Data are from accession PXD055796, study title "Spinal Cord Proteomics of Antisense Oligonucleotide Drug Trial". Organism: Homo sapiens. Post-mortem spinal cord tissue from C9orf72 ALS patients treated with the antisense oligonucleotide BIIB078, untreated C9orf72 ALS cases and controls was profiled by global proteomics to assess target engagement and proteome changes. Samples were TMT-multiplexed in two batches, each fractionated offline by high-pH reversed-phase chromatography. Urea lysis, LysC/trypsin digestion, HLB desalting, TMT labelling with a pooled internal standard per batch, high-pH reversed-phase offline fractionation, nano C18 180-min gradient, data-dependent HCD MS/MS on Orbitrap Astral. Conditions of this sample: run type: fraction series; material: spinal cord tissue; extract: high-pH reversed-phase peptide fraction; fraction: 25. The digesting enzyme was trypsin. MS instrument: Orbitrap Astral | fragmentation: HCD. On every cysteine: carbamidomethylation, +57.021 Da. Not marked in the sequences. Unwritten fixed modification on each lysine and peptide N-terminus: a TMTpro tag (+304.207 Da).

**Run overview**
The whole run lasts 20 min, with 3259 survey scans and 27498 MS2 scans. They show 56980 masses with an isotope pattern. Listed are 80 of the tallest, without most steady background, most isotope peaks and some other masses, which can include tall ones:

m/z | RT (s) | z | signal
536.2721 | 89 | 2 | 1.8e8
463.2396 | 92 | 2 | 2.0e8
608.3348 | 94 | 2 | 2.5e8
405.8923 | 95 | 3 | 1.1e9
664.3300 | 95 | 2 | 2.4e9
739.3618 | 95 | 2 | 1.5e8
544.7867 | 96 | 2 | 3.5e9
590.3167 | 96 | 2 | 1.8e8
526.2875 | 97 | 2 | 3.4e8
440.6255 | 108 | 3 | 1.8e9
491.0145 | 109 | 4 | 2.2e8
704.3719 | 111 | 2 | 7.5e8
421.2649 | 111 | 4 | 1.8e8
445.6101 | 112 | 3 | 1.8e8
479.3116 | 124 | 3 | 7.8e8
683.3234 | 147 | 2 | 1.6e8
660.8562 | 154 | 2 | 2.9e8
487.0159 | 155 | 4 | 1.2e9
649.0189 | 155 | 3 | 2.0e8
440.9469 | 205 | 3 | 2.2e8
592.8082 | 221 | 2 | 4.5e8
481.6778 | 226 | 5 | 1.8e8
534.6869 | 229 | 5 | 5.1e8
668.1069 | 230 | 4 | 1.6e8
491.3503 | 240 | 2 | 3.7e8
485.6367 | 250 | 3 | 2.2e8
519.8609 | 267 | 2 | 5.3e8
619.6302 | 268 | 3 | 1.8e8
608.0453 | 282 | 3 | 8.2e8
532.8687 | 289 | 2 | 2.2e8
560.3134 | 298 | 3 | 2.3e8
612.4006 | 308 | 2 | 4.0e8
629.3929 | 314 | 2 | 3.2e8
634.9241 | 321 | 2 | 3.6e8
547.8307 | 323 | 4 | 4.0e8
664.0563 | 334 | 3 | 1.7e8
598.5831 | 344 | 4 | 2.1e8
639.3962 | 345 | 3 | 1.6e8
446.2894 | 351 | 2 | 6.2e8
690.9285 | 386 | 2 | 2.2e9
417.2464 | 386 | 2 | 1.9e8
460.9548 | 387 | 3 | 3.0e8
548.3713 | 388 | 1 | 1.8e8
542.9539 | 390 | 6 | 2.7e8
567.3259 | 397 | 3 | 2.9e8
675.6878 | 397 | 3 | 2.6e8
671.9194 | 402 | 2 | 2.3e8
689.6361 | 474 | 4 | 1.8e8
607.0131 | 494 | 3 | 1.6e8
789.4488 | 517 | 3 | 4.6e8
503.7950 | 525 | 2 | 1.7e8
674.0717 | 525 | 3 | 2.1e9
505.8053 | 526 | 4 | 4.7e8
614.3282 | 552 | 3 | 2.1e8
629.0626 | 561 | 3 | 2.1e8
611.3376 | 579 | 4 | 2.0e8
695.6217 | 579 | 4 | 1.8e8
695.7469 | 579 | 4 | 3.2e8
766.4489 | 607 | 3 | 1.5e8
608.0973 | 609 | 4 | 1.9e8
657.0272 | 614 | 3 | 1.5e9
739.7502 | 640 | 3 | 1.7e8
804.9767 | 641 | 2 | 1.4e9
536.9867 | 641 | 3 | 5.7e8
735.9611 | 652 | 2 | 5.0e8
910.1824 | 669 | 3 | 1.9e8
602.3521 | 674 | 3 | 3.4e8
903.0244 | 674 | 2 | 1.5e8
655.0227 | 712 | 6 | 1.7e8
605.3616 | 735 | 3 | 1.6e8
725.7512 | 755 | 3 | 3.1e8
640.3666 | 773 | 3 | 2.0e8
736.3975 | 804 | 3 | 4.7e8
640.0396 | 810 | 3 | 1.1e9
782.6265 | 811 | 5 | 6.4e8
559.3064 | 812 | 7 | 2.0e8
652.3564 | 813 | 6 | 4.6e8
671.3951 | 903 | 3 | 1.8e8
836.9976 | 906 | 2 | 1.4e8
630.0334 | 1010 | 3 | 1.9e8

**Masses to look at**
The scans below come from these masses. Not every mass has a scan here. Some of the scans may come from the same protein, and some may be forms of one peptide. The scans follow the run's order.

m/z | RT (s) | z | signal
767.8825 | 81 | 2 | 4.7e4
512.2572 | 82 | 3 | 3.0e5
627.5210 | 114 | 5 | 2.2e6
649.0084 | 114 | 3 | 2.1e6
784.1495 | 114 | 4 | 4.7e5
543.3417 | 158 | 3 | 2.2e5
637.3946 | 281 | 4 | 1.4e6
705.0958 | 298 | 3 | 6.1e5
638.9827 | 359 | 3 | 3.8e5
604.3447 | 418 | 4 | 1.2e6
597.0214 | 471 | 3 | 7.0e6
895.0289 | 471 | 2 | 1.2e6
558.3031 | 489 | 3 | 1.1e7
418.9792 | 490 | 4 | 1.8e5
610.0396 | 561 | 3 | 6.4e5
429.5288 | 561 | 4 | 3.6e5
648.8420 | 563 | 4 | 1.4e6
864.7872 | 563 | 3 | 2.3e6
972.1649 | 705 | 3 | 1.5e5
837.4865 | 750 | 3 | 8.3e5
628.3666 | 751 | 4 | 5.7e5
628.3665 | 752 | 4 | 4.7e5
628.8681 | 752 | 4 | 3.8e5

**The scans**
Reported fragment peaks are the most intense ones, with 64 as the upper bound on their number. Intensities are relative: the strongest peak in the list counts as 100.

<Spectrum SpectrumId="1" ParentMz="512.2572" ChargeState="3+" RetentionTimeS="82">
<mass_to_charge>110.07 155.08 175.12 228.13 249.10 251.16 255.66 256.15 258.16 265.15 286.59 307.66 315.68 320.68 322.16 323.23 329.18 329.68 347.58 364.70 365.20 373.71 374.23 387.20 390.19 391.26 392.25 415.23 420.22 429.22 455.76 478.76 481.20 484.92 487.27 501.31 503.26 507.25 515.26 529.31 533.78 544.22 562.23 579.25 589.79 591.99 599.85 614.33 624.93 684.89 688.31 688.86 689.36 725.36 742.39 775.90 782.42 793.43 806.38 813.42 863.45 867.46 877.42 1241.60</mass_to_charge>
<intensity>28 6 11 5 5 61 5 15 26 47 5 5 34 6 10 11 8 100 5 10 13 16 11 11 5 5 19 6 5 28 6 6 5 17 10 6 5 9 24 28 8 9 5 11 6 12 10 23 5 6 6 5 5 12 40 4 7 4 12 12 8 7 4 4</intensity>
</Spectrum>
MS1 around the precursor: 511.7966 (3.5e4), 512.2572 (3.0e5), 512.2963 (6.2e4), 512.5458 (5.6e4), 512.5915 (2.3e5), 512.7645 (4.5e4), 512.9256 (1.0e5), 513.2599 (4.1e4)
Assignments:
175.12: y1
322.16: y2
579.25: y4
806.38: y6
877.42: y7
392.25: b1
529.31: b2
265.15: b2^2
329.68: b3^2
365.20: b4^2
429.22: b5^2
478.76: b6^2
258.16: y2-CH4SO
387.20: y3-CH4SO
515.26: y4-CH4SO
562.23: y4-NH3
614.33: y5-CH4SO
813.42: y7-CH4SO
256.15: b2-H2O^2
320.68: b3-H2O^2
420.22: b5-H2O^2
533.78: b7-H2O^2
501.31: a2
228.13: int QV
110.07: Imm-H
Candidates, best first:
  SHEAQVQEM[Oxidation]R (prob. 99%)
Source protein: Myosin-11 (MYH11, P35749)

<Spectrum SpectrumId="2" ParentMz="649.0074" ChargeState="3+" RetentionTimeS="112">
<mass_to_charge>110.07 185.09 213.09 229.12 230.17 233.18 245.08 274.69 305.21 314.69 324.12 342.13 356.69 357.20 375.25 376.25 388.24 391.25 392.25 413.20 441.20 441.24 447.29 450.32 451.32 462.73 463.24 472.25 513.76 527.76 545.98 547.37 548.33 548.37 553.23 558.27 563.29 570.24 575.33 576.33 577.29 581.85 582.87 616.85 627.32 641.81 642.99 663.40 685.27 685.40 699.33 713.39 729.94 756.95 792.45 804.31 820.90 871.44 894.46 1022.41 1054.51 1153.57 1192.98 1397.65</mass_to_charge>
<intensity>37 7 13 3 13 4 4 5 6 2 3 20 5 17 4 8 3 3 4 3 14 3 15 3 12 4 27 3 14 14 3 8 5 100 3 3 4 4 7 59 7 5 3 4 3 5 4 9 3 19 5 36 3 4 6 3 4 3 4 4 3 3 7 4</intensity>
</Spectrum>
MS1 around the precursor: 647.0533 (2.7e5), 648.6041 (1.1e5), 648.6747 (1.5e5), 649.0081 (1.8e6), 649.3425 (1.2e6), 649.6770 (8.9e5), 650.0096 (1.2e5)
Assignments:
451.32: y1
548.37: y2
274.69: y2^2
663.40: y3
1153.57: y7
577.29: y7^2
792.45: b4
1397.65: b9
305.21: cleaved tag
Candidates, best first:
  IM[Oxidation]LNCWSGDPK (prob. 85%)
Source protein: Vascular endothelial growth factor receptor 3 (FLT4, P35916)

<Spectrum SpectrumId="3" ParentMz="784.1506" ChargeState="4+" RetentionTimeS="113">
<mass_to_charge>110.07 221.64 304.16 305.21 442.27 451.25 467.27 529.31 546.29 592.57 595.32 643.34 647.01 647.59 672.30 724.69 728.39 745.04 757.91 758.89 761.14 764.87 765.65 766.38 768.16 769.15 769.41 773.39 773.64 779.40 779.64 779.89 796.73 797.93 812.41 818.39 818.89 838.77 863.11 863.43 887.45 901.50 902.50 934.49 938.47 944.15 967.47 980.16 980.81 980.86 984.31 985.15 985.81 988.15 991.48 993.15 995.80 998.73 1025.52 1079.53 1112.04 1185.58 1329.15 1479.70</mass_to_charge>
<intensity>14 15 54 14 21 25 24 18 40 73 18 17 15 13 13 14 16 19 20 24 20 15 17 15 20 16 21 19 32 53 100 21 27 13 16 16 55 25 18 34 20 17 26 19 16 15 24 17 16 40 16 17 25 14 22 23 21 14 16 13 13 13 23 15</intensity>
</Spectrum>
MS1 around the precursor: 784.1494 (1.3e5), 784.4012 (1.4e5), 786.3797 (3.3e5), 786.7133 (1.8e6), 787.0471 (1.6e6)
Assignments:
304.16: y2
546.29: y4
1479.70: y12
818.39: y13^2
901.50: b5
451.25: b5^2
529.31: b6^2
863.11: b19^3
779.40: precursor-H2O^4
779.64: precursor-NH3^4
110.07: Imm-H
305.21: cleaved tag
779.89: precursor-NH3^4 isotope
818.89: y13^2 isotope
902.50: b5 isotope
Candidates, best first:
  ERPVDREPVDREPVVCHPDLEER with an M+1 precursor (prob. 35%)
Source protein: Tether containing UBX domain for GLUT4 (ASPSCR1, Q9BZE9), if the peptide is right

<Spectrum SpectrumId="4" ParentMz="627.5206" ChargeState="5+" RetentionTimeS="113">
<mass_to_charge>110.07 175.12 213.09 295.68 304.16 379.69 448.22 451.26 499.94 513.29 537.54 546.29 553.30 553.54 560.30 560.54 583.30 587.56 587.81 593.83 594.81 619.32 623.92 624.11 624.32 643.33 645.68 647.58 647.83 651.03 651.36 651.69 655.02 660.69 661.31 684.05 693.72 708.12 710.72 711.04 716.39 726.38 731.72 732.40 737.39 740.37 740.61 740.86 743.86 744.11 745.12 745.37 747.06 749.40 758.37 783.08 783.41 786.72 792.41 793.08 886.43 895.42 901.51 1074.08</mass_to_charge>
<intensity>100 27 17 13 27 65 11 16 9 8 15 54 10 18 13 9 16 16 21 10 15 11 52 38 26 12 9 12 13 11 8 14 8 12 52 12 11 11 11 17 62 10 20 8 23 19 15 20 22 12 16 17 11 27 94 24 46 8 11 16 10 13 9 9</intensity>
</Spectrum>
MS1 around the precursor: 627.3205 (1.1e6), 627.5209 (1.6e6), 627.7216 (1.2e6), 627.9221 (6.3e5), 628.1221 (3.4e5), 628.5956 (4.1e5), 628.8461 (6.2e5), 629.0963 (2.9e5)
Assignments:
175.12: y1
304.16: y2
546.29: y4
661.31: y5
758.37: y6
379.69: y6^2
895.42: y7
448.22: y7^2
295.68: b2^2
901.51: b5
451.26: b5^2
593.83: b7^2
749.40: b10^2
499.94: b10^3
792.41: b17^3
623.92: precursor-NH3^5
213.09: int PD
110.07: Imm-H
624.11: precursor-NH3^5 isotope
624.32: precursor-NH3^5 2nd isotope
Candidates, best first:
  ERPVDREPVDREPVVCHPDLEER with an M+1 precursor (prob. 90%)
Source protein: Tether containing UBX domain for GLUT4 (ASPSCR1, Q9BZE9)

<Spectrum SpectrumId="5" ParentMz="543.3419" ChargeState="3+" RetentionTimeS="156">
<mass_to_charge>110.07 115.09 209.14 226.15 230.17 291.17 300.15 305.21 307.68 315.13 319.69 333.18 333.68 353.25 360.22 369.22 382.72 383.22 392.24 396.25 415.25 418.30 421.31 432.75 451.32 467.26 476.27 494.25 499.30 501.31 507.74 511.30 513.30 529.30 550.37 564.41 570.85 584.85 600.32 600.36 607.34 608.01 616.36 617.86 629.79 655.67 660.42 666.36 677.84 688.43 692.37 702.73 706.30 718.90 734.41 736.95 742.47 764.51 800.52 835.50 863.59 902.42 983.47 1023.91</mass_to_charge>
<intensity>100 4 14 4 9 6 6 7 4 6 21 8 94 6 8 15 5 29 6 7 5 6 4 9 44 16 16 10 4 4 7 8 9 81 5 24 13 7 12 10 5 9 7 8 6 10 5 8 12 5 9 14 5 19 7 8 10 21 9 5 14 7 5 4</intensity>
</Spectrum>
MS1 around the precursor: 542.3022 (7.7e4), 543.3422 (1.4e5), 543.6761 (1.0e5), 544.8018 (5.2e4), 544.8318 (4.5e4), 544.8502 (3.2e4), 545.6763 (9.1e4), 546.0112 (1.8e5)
Assignments:
451.32: y1
564.41: y2
764.51: y4
863.59: y5
550.37: y7^2
392.24: b1
529.30: b2
666.36: b3
333.68: b3^2
383.22: b4^2
432.75: b5^2
476.27: b6^2
511.30: b2-H2O
467.26: b6-H2O^2
501.31: a2
110.07: Imm-H
305.21: cleaved tag
Candidates, best first:
  SHHVVSLLK (prob. 99%)
Source protein: Long-chain fatty acid transport protein 6 (SLC27A6, Q9Y2P4)

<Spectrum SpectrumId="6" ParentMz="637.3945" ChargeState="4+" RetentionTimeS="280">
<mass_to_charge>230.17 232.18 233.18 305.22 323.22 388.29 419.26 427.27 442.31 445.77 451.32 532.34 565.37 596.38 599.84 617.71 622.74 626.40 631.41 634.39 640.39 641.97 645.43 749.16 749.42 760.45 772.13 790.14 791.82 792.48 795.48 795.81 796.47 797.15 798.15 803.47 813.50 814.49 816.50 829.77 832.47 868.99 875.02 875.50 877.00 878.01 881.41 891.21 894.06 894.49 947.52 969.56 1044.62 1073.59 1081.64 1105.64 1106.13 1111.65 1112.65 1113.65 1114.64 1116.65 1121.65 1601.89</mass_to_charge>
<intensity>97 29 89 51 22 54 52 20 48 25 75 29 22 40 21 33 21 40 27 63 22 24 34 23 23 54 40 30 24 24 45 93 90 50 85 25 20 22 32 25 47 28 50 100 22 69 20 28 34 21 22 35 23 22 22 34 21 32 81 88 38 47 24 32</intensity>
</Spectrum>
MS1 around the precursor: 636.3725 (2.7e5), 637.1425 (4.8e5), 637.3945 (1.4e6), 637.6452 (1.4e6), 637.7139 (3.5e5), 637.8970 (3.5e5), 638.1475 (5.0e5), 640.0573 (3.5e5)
Assignments:
451.32: y1
442.31: y2^2
634.39: y6^2
894.06: y8^2
596.38: y8^3
419.26: b1
532.34: b2
645.43: b3
760.45: b4
640.39: b6^2
832.47: b10^2
305.22: cleaved tag
Candidates, best first:
  NILDSKPTAN[Deamidated]KK (prob. 95%)
Source protein: Coronin-1C (CORO1C, Q9ULV4)

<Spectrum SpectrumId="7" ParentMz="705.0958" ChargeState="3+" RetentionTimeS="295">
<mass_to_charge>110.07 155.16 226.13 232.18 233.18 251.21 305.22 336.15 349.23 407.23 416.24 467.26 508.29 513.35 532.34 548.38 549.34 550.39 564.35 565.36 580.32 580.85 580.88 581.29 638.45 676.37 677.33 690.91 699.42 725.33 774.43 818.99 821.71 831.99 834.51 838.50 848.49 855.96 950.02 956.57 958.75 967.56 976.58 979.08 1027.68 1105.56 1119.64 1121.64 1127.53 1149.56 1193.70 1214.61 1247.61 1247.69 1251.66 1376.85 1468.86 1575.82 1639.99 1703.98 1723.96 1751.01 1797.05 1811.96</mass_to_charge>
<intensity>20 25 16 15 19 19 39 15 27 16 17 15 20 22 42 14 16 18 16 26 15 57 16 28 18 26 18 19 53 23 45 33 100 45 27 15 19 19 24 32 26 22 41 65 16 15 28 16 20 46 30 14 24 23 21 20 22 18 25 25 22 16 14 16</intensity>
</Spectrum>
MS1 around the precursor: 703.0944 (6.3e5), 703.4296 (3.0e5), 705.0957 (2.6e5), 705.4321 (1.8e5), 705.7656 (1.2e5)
Assignments:
565.36: y2
834.51: y5
1468.86: y8
532.34: b2
1376.85: b7
831.99: b10^2
699.42: precursor-NH3^3
305.22: cleaved tag
Candidates, best first:
  NILDSKPTANK (prob. 90%)
Source protein: Coronin-1C (CORO1C, Q9ULV4)

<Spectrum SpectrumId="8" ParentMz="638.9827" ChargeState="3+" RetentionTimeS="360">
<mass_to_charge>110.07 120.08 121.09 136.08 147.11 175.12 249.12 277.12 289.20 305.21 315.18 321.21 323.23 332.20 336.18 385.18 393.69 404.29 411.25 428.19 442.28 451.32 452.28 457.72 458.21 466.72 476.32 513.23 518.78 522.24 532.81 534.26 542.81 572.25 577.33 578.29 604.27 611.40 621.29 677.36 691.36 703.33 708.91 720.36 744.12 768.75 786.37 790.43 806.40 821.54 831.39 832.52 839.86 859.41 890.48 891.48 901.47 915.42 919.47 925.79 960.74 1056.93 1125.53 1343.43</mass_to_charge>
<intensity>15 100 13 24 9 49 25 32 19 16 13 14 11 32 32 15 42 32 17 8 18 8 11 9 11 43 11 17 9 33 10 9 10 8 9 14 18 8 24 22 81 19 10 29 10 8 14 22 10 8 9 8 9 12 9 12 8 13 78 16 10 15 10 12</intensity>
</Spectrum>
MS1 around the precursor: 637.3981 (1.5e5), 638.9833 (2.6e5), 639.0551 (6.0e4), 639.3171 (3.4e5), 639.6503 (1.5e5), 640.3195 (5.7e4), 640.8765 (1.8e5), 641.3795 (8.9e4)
Assignments:
175.12: y1
332.20: y2
534.26: y4
621.29: y5
720.36: y6
1125.53: y9
404.29: b1
691.36: b4
790.43: b5
919.47: b6
315.18: y2-NH3
604.27: y5-NH3
703.33: y6-NH3
831.39: y7-H2O
901.47: b6-H2O
249.12: int EF-CO
277.12: int EF
120.08: Imm-F
305.21: cleaved tag
Candidates, best first:
  VGDDVEFEVSSDR[Deamidated]R (prob. 90%)
Source protein: Cold shock domain-containing protein E1 (CSDE1, O75534)

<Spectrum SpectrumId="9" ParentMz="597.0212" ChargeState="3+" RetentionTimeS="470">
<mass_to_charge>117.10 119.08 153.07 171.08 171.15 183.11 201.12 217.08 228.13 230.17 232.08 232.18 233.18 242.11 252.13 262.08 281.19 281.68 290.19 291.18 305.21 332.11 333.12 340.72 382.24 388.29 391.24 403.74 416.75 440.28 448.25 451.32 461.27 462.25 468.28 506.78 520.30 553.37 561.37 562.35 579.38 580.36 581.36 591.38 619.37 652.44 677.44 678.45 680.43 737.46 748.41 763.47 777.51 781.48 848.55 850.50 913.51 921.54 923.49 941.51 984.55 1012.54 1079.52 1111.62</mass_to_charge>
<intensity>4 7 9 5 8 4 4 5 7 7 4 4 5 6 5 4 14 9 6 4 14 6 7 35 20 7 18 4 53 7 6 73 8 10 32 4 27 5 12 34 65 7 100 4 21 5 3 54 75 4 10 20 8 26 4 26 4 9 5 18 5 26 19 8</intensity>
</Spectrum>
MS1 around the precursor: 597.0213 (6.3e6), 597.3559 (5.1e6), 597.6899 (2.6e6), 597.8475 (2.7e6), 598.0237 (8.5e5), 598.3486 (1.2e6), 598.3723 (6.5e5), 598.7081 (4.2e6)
Assignments:
451.32: y1
579.38: y2
290.19: y2^2
678.45: y3
777.51: y4
848.55: y5
468.28: b1
581.36: b2
680.43: b3
781.48: b4
941.51: b5
1012.54: b6
1111.62: b7
561.37: y2-H2O
562.35: y2-NH3
281.68: y2-NH3^2
763.47: b4-H2O
923.49: b5-H2O
440.28: a1
553.37: a2
652.44: a3
913.51: a5
984.55: a6
183.11: int VT-H2O
201.12: int VT
228.13: int VQ
232.08: int CA
262.08: int TC
333.12: int TCA
305.21: cleaved tag
Candidates, best first:
  YIVTCAVVQK (prob. 99%)
Source protein: Dynein light chain Tctex-type 3 (DYNLT3, P51808)

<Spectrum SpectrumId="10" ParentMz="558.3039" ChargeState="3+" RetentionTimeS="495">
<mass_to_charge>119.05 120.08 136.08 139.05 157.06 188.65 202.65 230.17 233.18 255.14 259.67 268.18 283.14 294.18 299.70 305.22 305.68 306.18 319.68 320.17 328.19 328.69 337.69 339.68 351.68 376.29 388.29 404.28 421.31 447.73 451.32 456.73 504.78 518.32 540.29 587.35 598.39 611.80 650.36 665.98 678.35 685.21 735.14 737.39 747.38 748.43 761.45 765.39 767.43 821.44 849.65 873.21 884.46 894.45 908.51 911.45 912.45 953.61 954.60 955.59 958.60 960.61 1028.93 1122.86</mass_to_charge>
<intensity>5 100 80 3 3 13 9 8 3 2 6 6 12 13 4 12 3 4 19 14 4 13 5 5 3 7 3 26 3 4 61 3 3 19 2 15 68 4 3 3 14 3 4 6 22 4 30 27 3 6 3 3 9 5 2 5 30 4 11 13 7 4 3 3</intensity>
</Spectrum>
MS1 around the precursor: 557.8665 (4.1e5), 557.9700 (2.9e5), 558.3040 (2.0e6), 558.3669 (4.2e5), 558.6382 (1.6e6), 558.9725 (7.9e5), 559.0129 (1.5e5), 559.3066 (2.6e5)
Assignments:
451.32: y1
598.39: y2
299.70: y2^2
761.45: y3
908.51: y4
404.28: b1
518.32: b2
678.35: b3
765.39: b4
912.45: b5
747.38: b4-H2O
894.45: b5-H2O
376.29: a1
650.36: a3
737.39: a4
884.46: a5
120.08: Imm-F
136.08: Imm-Y
305.22: cleaved tag
Candidates, best first:
  VNCSFYFK (prob. 99%)
Source protein: Splicing factor U2AF 35 kDa subunit (U2AF1, Q01081) (or a close relative)

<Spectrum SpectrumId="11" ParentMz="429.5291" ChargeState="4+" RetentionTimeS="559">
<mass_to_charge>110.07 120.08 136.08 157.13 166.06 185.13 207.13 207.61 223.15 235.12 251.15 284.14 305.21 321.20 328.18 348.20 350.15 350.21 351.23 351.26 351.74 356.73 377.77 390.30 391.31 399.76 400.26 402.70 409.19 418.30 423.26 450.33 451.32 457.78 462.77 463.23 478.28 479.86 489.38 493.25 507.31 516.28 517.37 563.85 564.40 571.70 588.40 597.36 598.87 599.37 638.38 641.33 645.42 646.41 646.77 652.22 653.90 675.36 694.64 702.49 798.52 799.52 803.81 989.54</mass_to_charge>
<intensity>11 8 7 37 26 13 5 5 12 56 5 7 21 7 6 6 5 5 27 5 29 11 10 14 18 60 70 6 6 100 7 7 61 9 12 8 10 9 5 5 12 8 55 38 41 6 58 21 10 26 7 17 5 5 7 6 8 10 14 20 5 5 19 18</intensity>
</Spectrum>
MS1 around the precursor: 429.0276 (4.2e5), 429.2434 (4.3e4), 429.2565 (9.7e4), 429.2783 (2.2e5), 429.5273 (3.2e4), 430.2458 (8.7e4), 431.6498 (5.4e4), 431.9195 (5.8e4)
Assignments:
451.32: y1
564.40: y2
351.23: y3^2
798.52: y4
399.76: y4^2
598.87: y8^2
418.30: b1
517.37: b2
588.40: b3
390.30: a1
489.38: a2
571.70: precursor^3
328.18: int IVD
348.20: int PHI
350.15: int DPH
463.23: int DPHI
110.07: Imm-H
305.21: cleaved tag
351.74: y3^2 isotope
400.26: y4^2 isotope
599.37: y8^2 isotope
Candidates, best first:
  LVAIVDPHIK with an M+2 precursor (prob. 99%)
Source protein: Isoform 2 of Neutral alpha-glucosidase AB (GANAB, Q14697-2) (or a close relative)

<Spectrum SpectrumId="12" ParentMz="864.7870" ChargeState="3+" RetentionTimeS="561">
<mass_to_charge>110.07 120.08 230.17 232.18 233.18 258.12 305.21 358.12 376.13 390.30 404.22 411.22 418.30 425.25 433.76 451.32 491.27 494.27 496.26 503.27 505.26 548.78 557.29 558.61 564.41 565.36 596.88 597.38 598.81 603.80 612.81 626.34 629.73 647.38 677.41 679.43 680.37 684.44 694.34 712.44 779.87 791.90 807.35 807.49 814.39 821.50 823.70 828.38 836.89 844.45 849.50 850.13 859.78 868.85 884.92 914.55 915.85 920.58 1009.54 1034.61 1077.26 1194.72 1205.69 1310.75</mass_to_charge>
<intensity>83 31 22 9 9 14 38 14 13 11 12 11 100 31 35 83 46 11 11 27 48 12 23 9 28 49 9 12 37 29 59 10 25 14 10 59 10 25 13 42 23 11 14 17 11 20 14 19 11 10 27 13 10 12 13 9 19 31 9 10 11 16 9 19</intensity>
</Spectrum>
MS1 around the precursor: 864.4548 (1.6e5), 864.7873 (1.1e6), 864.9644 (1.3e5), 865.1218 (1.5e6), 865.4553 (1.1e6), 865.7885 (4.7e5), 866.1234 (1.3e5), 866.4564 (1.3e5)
Assignments:
451.32: y1
564.41: y2
679.43: y3
807.49: y4
920.58: y5
1034.61: y6
1205.69: y8
418.30: b1
565.36: b2
712.44: b3
849.50: b4
425.25: b4^2
1009.54: b5
505.26: b5^2
548.78: b6^2
612.81: b7^2
694.34: b8^2
779.87: b10^2
836.89: b11^2
496.26: b5-H2O^2
603.80: b7-H2O^2
828.38: b11-NH3^2
884.92: b12-NH3^2
390.30: a1
684.44: a3
821.50: a4
376.13: int CSQ
110.07: Imm-H
120.08: Imm-F
305.21: cleaved tag
Candidates, best first:
  LFFHCSQYNGNLQDLK (prob. 99%)
Source protein: Cold shock domain-containing protein E1 (CSDE1, O75534)

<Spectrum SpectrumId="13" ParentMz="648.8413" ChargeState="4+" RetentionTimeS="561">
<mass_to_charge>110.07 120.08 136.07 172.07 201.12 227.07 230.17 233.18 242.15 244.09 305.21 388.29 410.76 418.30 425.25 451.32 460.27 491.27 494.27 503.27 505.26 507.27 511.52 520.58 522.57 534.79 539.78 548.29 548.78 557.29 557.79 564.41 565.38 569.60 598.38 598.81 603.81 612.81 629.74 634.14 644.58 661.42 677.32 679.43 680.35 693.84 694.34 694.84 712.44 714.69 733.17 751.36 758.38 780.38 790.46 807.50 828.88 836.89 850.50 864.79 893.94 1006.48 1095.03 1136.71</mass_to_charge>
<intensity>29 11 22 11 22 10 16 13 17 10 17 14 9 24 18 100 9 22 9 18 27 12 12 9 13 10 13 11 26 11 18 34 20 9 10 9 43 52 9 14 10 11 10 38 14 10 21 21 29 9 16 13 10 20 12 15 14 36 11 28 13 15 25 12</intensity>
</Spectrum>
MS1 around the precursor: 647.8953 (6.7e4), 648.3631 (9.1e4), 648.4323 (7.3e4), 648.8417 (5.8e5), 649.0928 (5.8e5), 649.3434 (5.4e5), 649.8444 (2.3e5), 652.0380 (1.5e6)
Same neutral mass as scan 12, at another charge and at about the same time. Shared peaks include that scan's b6^2, b7^2, b8^2, b11^2, y1, y2, y3 and y4.
Assignments:
451.32: y1
564.41: y2
679.43: y3
807.50: y4
418.30: b1
712.44: b3
425.25: b4^2
505.26: b5^2
548.78: b6^2
612.81: b7^2
694.34: b8^2
751.36: b9^2
836.89: b11^2
661.42: y3-H2O
790.46: y4-NH3
539.78: b6-H2O^2
603.81: b7-H2O^2
1006.48: b14-NH3^2
644.58: precursor-NH3^4
864.79: precursor^3
172.07: int NG
242.15: int LQ
244.09: int QD
110.07: Imm-H
120.08: Imm-F
136.07: Imm-Y
305.21: cleaved tag
694.84: b8^2 isotope
Candidates, best first:
  LFFHCSQYNGNLQDLK (prob. 99%)
Source protein: Cold shock domain-containing protein E1 (CSDE1, O75534)

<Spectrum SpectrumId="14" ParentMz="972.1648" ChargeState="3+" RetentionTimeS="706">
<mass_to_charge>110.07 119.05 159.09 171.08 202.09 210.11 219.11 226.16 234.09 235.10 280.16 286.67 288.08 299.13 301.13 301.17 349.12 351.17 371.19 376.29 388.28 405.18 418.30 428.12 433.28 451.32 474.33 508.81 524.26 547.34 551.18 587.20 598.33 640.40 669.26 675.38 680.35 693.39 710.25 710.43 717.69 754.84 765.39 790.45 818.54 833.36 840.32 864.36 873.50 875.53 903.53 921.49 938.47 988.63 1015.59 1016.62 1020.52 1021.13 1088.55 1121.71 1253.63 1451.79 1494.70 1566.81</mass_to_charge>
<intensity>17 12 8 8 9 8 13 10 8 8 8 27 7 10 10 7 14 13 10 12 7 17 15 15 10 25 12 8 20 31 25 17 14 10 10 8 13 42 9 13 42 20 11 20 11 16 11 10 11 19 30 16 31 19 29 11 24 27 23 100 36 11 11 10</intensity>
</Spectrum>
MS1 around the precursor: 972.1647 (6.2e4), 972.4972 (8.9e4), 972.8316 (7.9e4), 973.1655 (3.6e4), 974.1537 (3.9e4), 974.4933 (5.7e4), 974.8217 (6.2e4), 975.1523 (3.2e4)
Assignments:
451.32: y1
710.43: y4
873.50: y5
1015.59: y7
693.39: b4
790.45: b5
903.53: b6
1016.62: b7
1566.81: b12
675.38: b4-H2O
376.29: a1
875.53: a6
Candidates, best first:
  VASMPLISSTCDM[Oxidation]VSAAYASTK (prob. 90%)
Source protein: Perilipin-3 (PLIN3, O60664)

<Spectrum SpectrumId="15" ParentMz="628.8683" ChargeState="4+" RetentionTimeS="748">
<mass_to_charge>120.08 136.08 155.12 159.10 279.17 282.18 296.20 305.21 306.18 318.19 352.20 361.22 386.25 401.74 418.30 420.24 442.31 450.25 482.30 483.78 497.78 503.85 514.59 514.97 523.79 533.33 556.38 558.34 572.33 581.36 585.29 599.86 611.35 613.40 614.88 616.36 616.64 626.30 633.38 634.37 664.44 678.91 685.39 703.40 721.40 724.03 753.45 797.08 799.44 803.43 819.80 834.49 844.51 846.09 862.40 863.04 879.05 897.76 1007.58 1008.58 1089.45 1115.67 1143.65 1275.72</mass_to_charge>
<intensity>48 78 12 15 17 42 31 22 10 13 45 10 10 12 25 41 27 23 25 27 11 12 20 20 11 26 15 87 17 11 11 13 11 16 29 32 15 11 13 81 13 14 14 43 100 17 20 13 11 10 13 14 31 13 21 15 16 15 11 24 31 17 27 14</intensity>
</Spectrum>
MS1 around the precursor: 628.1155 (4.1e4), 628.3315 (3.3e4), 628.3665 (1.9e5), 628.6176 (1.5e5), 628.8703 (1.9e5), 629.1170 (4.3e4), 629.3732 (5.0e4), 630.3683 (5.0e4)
Assignments:
442.31: y2^2
613.40: y5^2
678.91: y6^2
418.30: b1
634.37: b3
844.51: b5
1007.58: b6
616.36: b3-H2O
120.08: Imm-F
136.08: Imm-Y
305.21: cleaved tag
1008.58: b6 isotope
Candidates, best first:
  ISEPLYFMDNLKK with an M+2 precursor (prob. 99%)
Source protein: Long-chain fatty acid transport protein 6 (SLC27A6, Q9Y2P4)

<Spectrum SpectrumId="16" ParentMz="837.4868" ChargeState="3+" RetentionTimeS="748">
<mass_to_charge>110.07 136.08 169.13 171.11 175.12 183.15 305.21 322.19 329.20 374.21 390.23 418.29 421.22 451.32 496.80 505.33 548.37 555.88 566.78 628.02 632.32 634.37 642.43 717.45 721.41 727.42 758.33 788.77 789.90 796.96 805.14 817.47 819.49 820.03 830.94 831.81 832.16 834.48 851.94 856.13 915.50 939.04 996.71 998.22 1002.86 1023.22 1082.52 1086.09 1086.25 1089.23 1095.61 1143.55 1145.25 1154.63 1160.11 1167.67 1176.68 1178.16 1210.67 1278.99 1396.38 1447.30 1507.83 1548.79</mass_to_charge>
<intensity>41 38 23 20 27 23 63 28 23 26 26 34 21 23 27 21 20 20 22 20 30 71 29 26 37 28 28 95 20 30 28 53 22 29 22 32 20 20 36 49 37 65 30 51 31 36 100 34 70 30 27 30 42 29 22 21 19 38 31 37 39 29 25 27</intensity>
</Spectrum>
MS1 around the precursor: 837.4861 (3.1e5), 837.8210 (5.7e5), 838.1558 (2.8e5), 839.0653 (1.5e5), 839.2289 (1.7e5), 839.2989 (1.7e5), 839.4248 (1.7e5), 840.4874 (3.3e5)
Assignments:
451.32: y1
996.71: y3
555.88: y4^2
939.04: y10^2
418.29: b1
505.33: b2
634.37: b3
1154.63: b7
831.81: precursor-NH3^3
136.08: Imm-Y
305.21: cleaved tag
Candidates, best first:
  ISEPLYFMDNLKK (prob. 99%)
Source protein: Long-chain fatty acid transport protein 6 (SLC27A6, Q9Y2P4)

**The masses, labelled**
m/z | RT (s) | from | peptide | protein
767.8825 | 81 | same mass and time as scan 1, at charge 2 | SHEAQVQEM[Oxidation]R | MYH11
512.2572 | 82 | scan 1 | SHEAQVQEM[Oxidation]R | MYH11
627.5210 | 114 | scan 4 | ERPVDREPVDREPVVCHPDLEER with an M+1 precursor | ASPSCR1
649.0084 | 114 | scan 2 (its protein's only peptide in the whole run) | IM[Oxidation]LNCWSGDPK | FLT4 (rests on one peptide)
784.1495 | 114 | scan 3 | ERPVDREPVDREPVVCHPDLEER with an M+1 precursor (only a guess) | ASPSCR1, if the peptide is right
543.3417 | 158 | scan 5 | SHHVVSLLK | SLC27A6
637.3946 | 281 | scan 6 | NILDSKPTAN[Deamidated]KK | CORO1C
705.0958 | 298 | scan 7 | NILDSKPTANK | CORO1C
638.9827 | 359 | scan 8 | VGDDVEFEVSSDR[Deamidated]R | CSDE1
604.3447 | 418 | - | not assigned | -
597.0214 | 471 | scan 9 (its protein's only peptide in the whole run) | YIVTCAVVQK | DYNLT3 (rests on one peptide)
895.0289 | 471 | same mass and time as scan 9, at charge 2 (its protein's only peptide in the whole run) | YIVTCAVVQK | DYNLT3 (rests on one peptide)
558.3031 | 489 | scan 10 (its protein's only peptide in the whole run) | VNCSFYFK | U2AF1 (or a close relative) (rests on one peptide)
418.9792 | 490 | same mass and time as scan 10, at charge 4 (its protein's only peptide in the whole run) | VNCSFYFK | U2AF1 (or a close relative) (rests on one peptide)
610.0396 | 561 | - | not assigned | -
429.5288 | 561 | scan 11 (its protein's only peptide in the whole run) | LVAIVDPHIK with an M+2 precursor | GANAB (or a close relative) (rests on one peptide)
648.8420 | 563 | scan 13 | LFFHCSQYNGNLQDLK | CSDE1
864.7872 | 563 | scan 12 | LFFHCSQYNGNLQDLK | CSDE1
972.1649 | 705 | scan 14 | VASMPLISSTCDM[Oxidation]VSAAYASTK | PLIN3
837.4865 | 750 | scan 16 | ISEPLYFMDNLKK | SLC27A6
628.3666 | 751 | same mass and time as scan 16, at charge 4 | ISEPLYFMDNLKK | SLC27A6
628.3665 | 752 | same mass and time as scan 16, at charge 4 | ISEPLYFMDNLKK | SLC27A6
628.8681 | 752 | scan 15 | ISEPLYFMDNLKK with an M+2 precursor | SLC27A6

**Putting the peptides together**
- Scans 5, 15 and 16: 2 peptides of Long-chain fatty acid transport protein 6 (SLC27A6, Q9Y2P4). These scans cover residues 208-216 and 587-599 of its 619 residues.
- Scans 6 and 7: 2 peptides of Coronin-1C (CORO1C, Q9ULV4). These scans cover residues 408-419 of its 474 residues.
- Scans 8, 12 and 13: 2 peptides of Cold shock domain-containing protein E1 (CSDE1, O75534). These scans cover residues 49-78 of its 798 residues.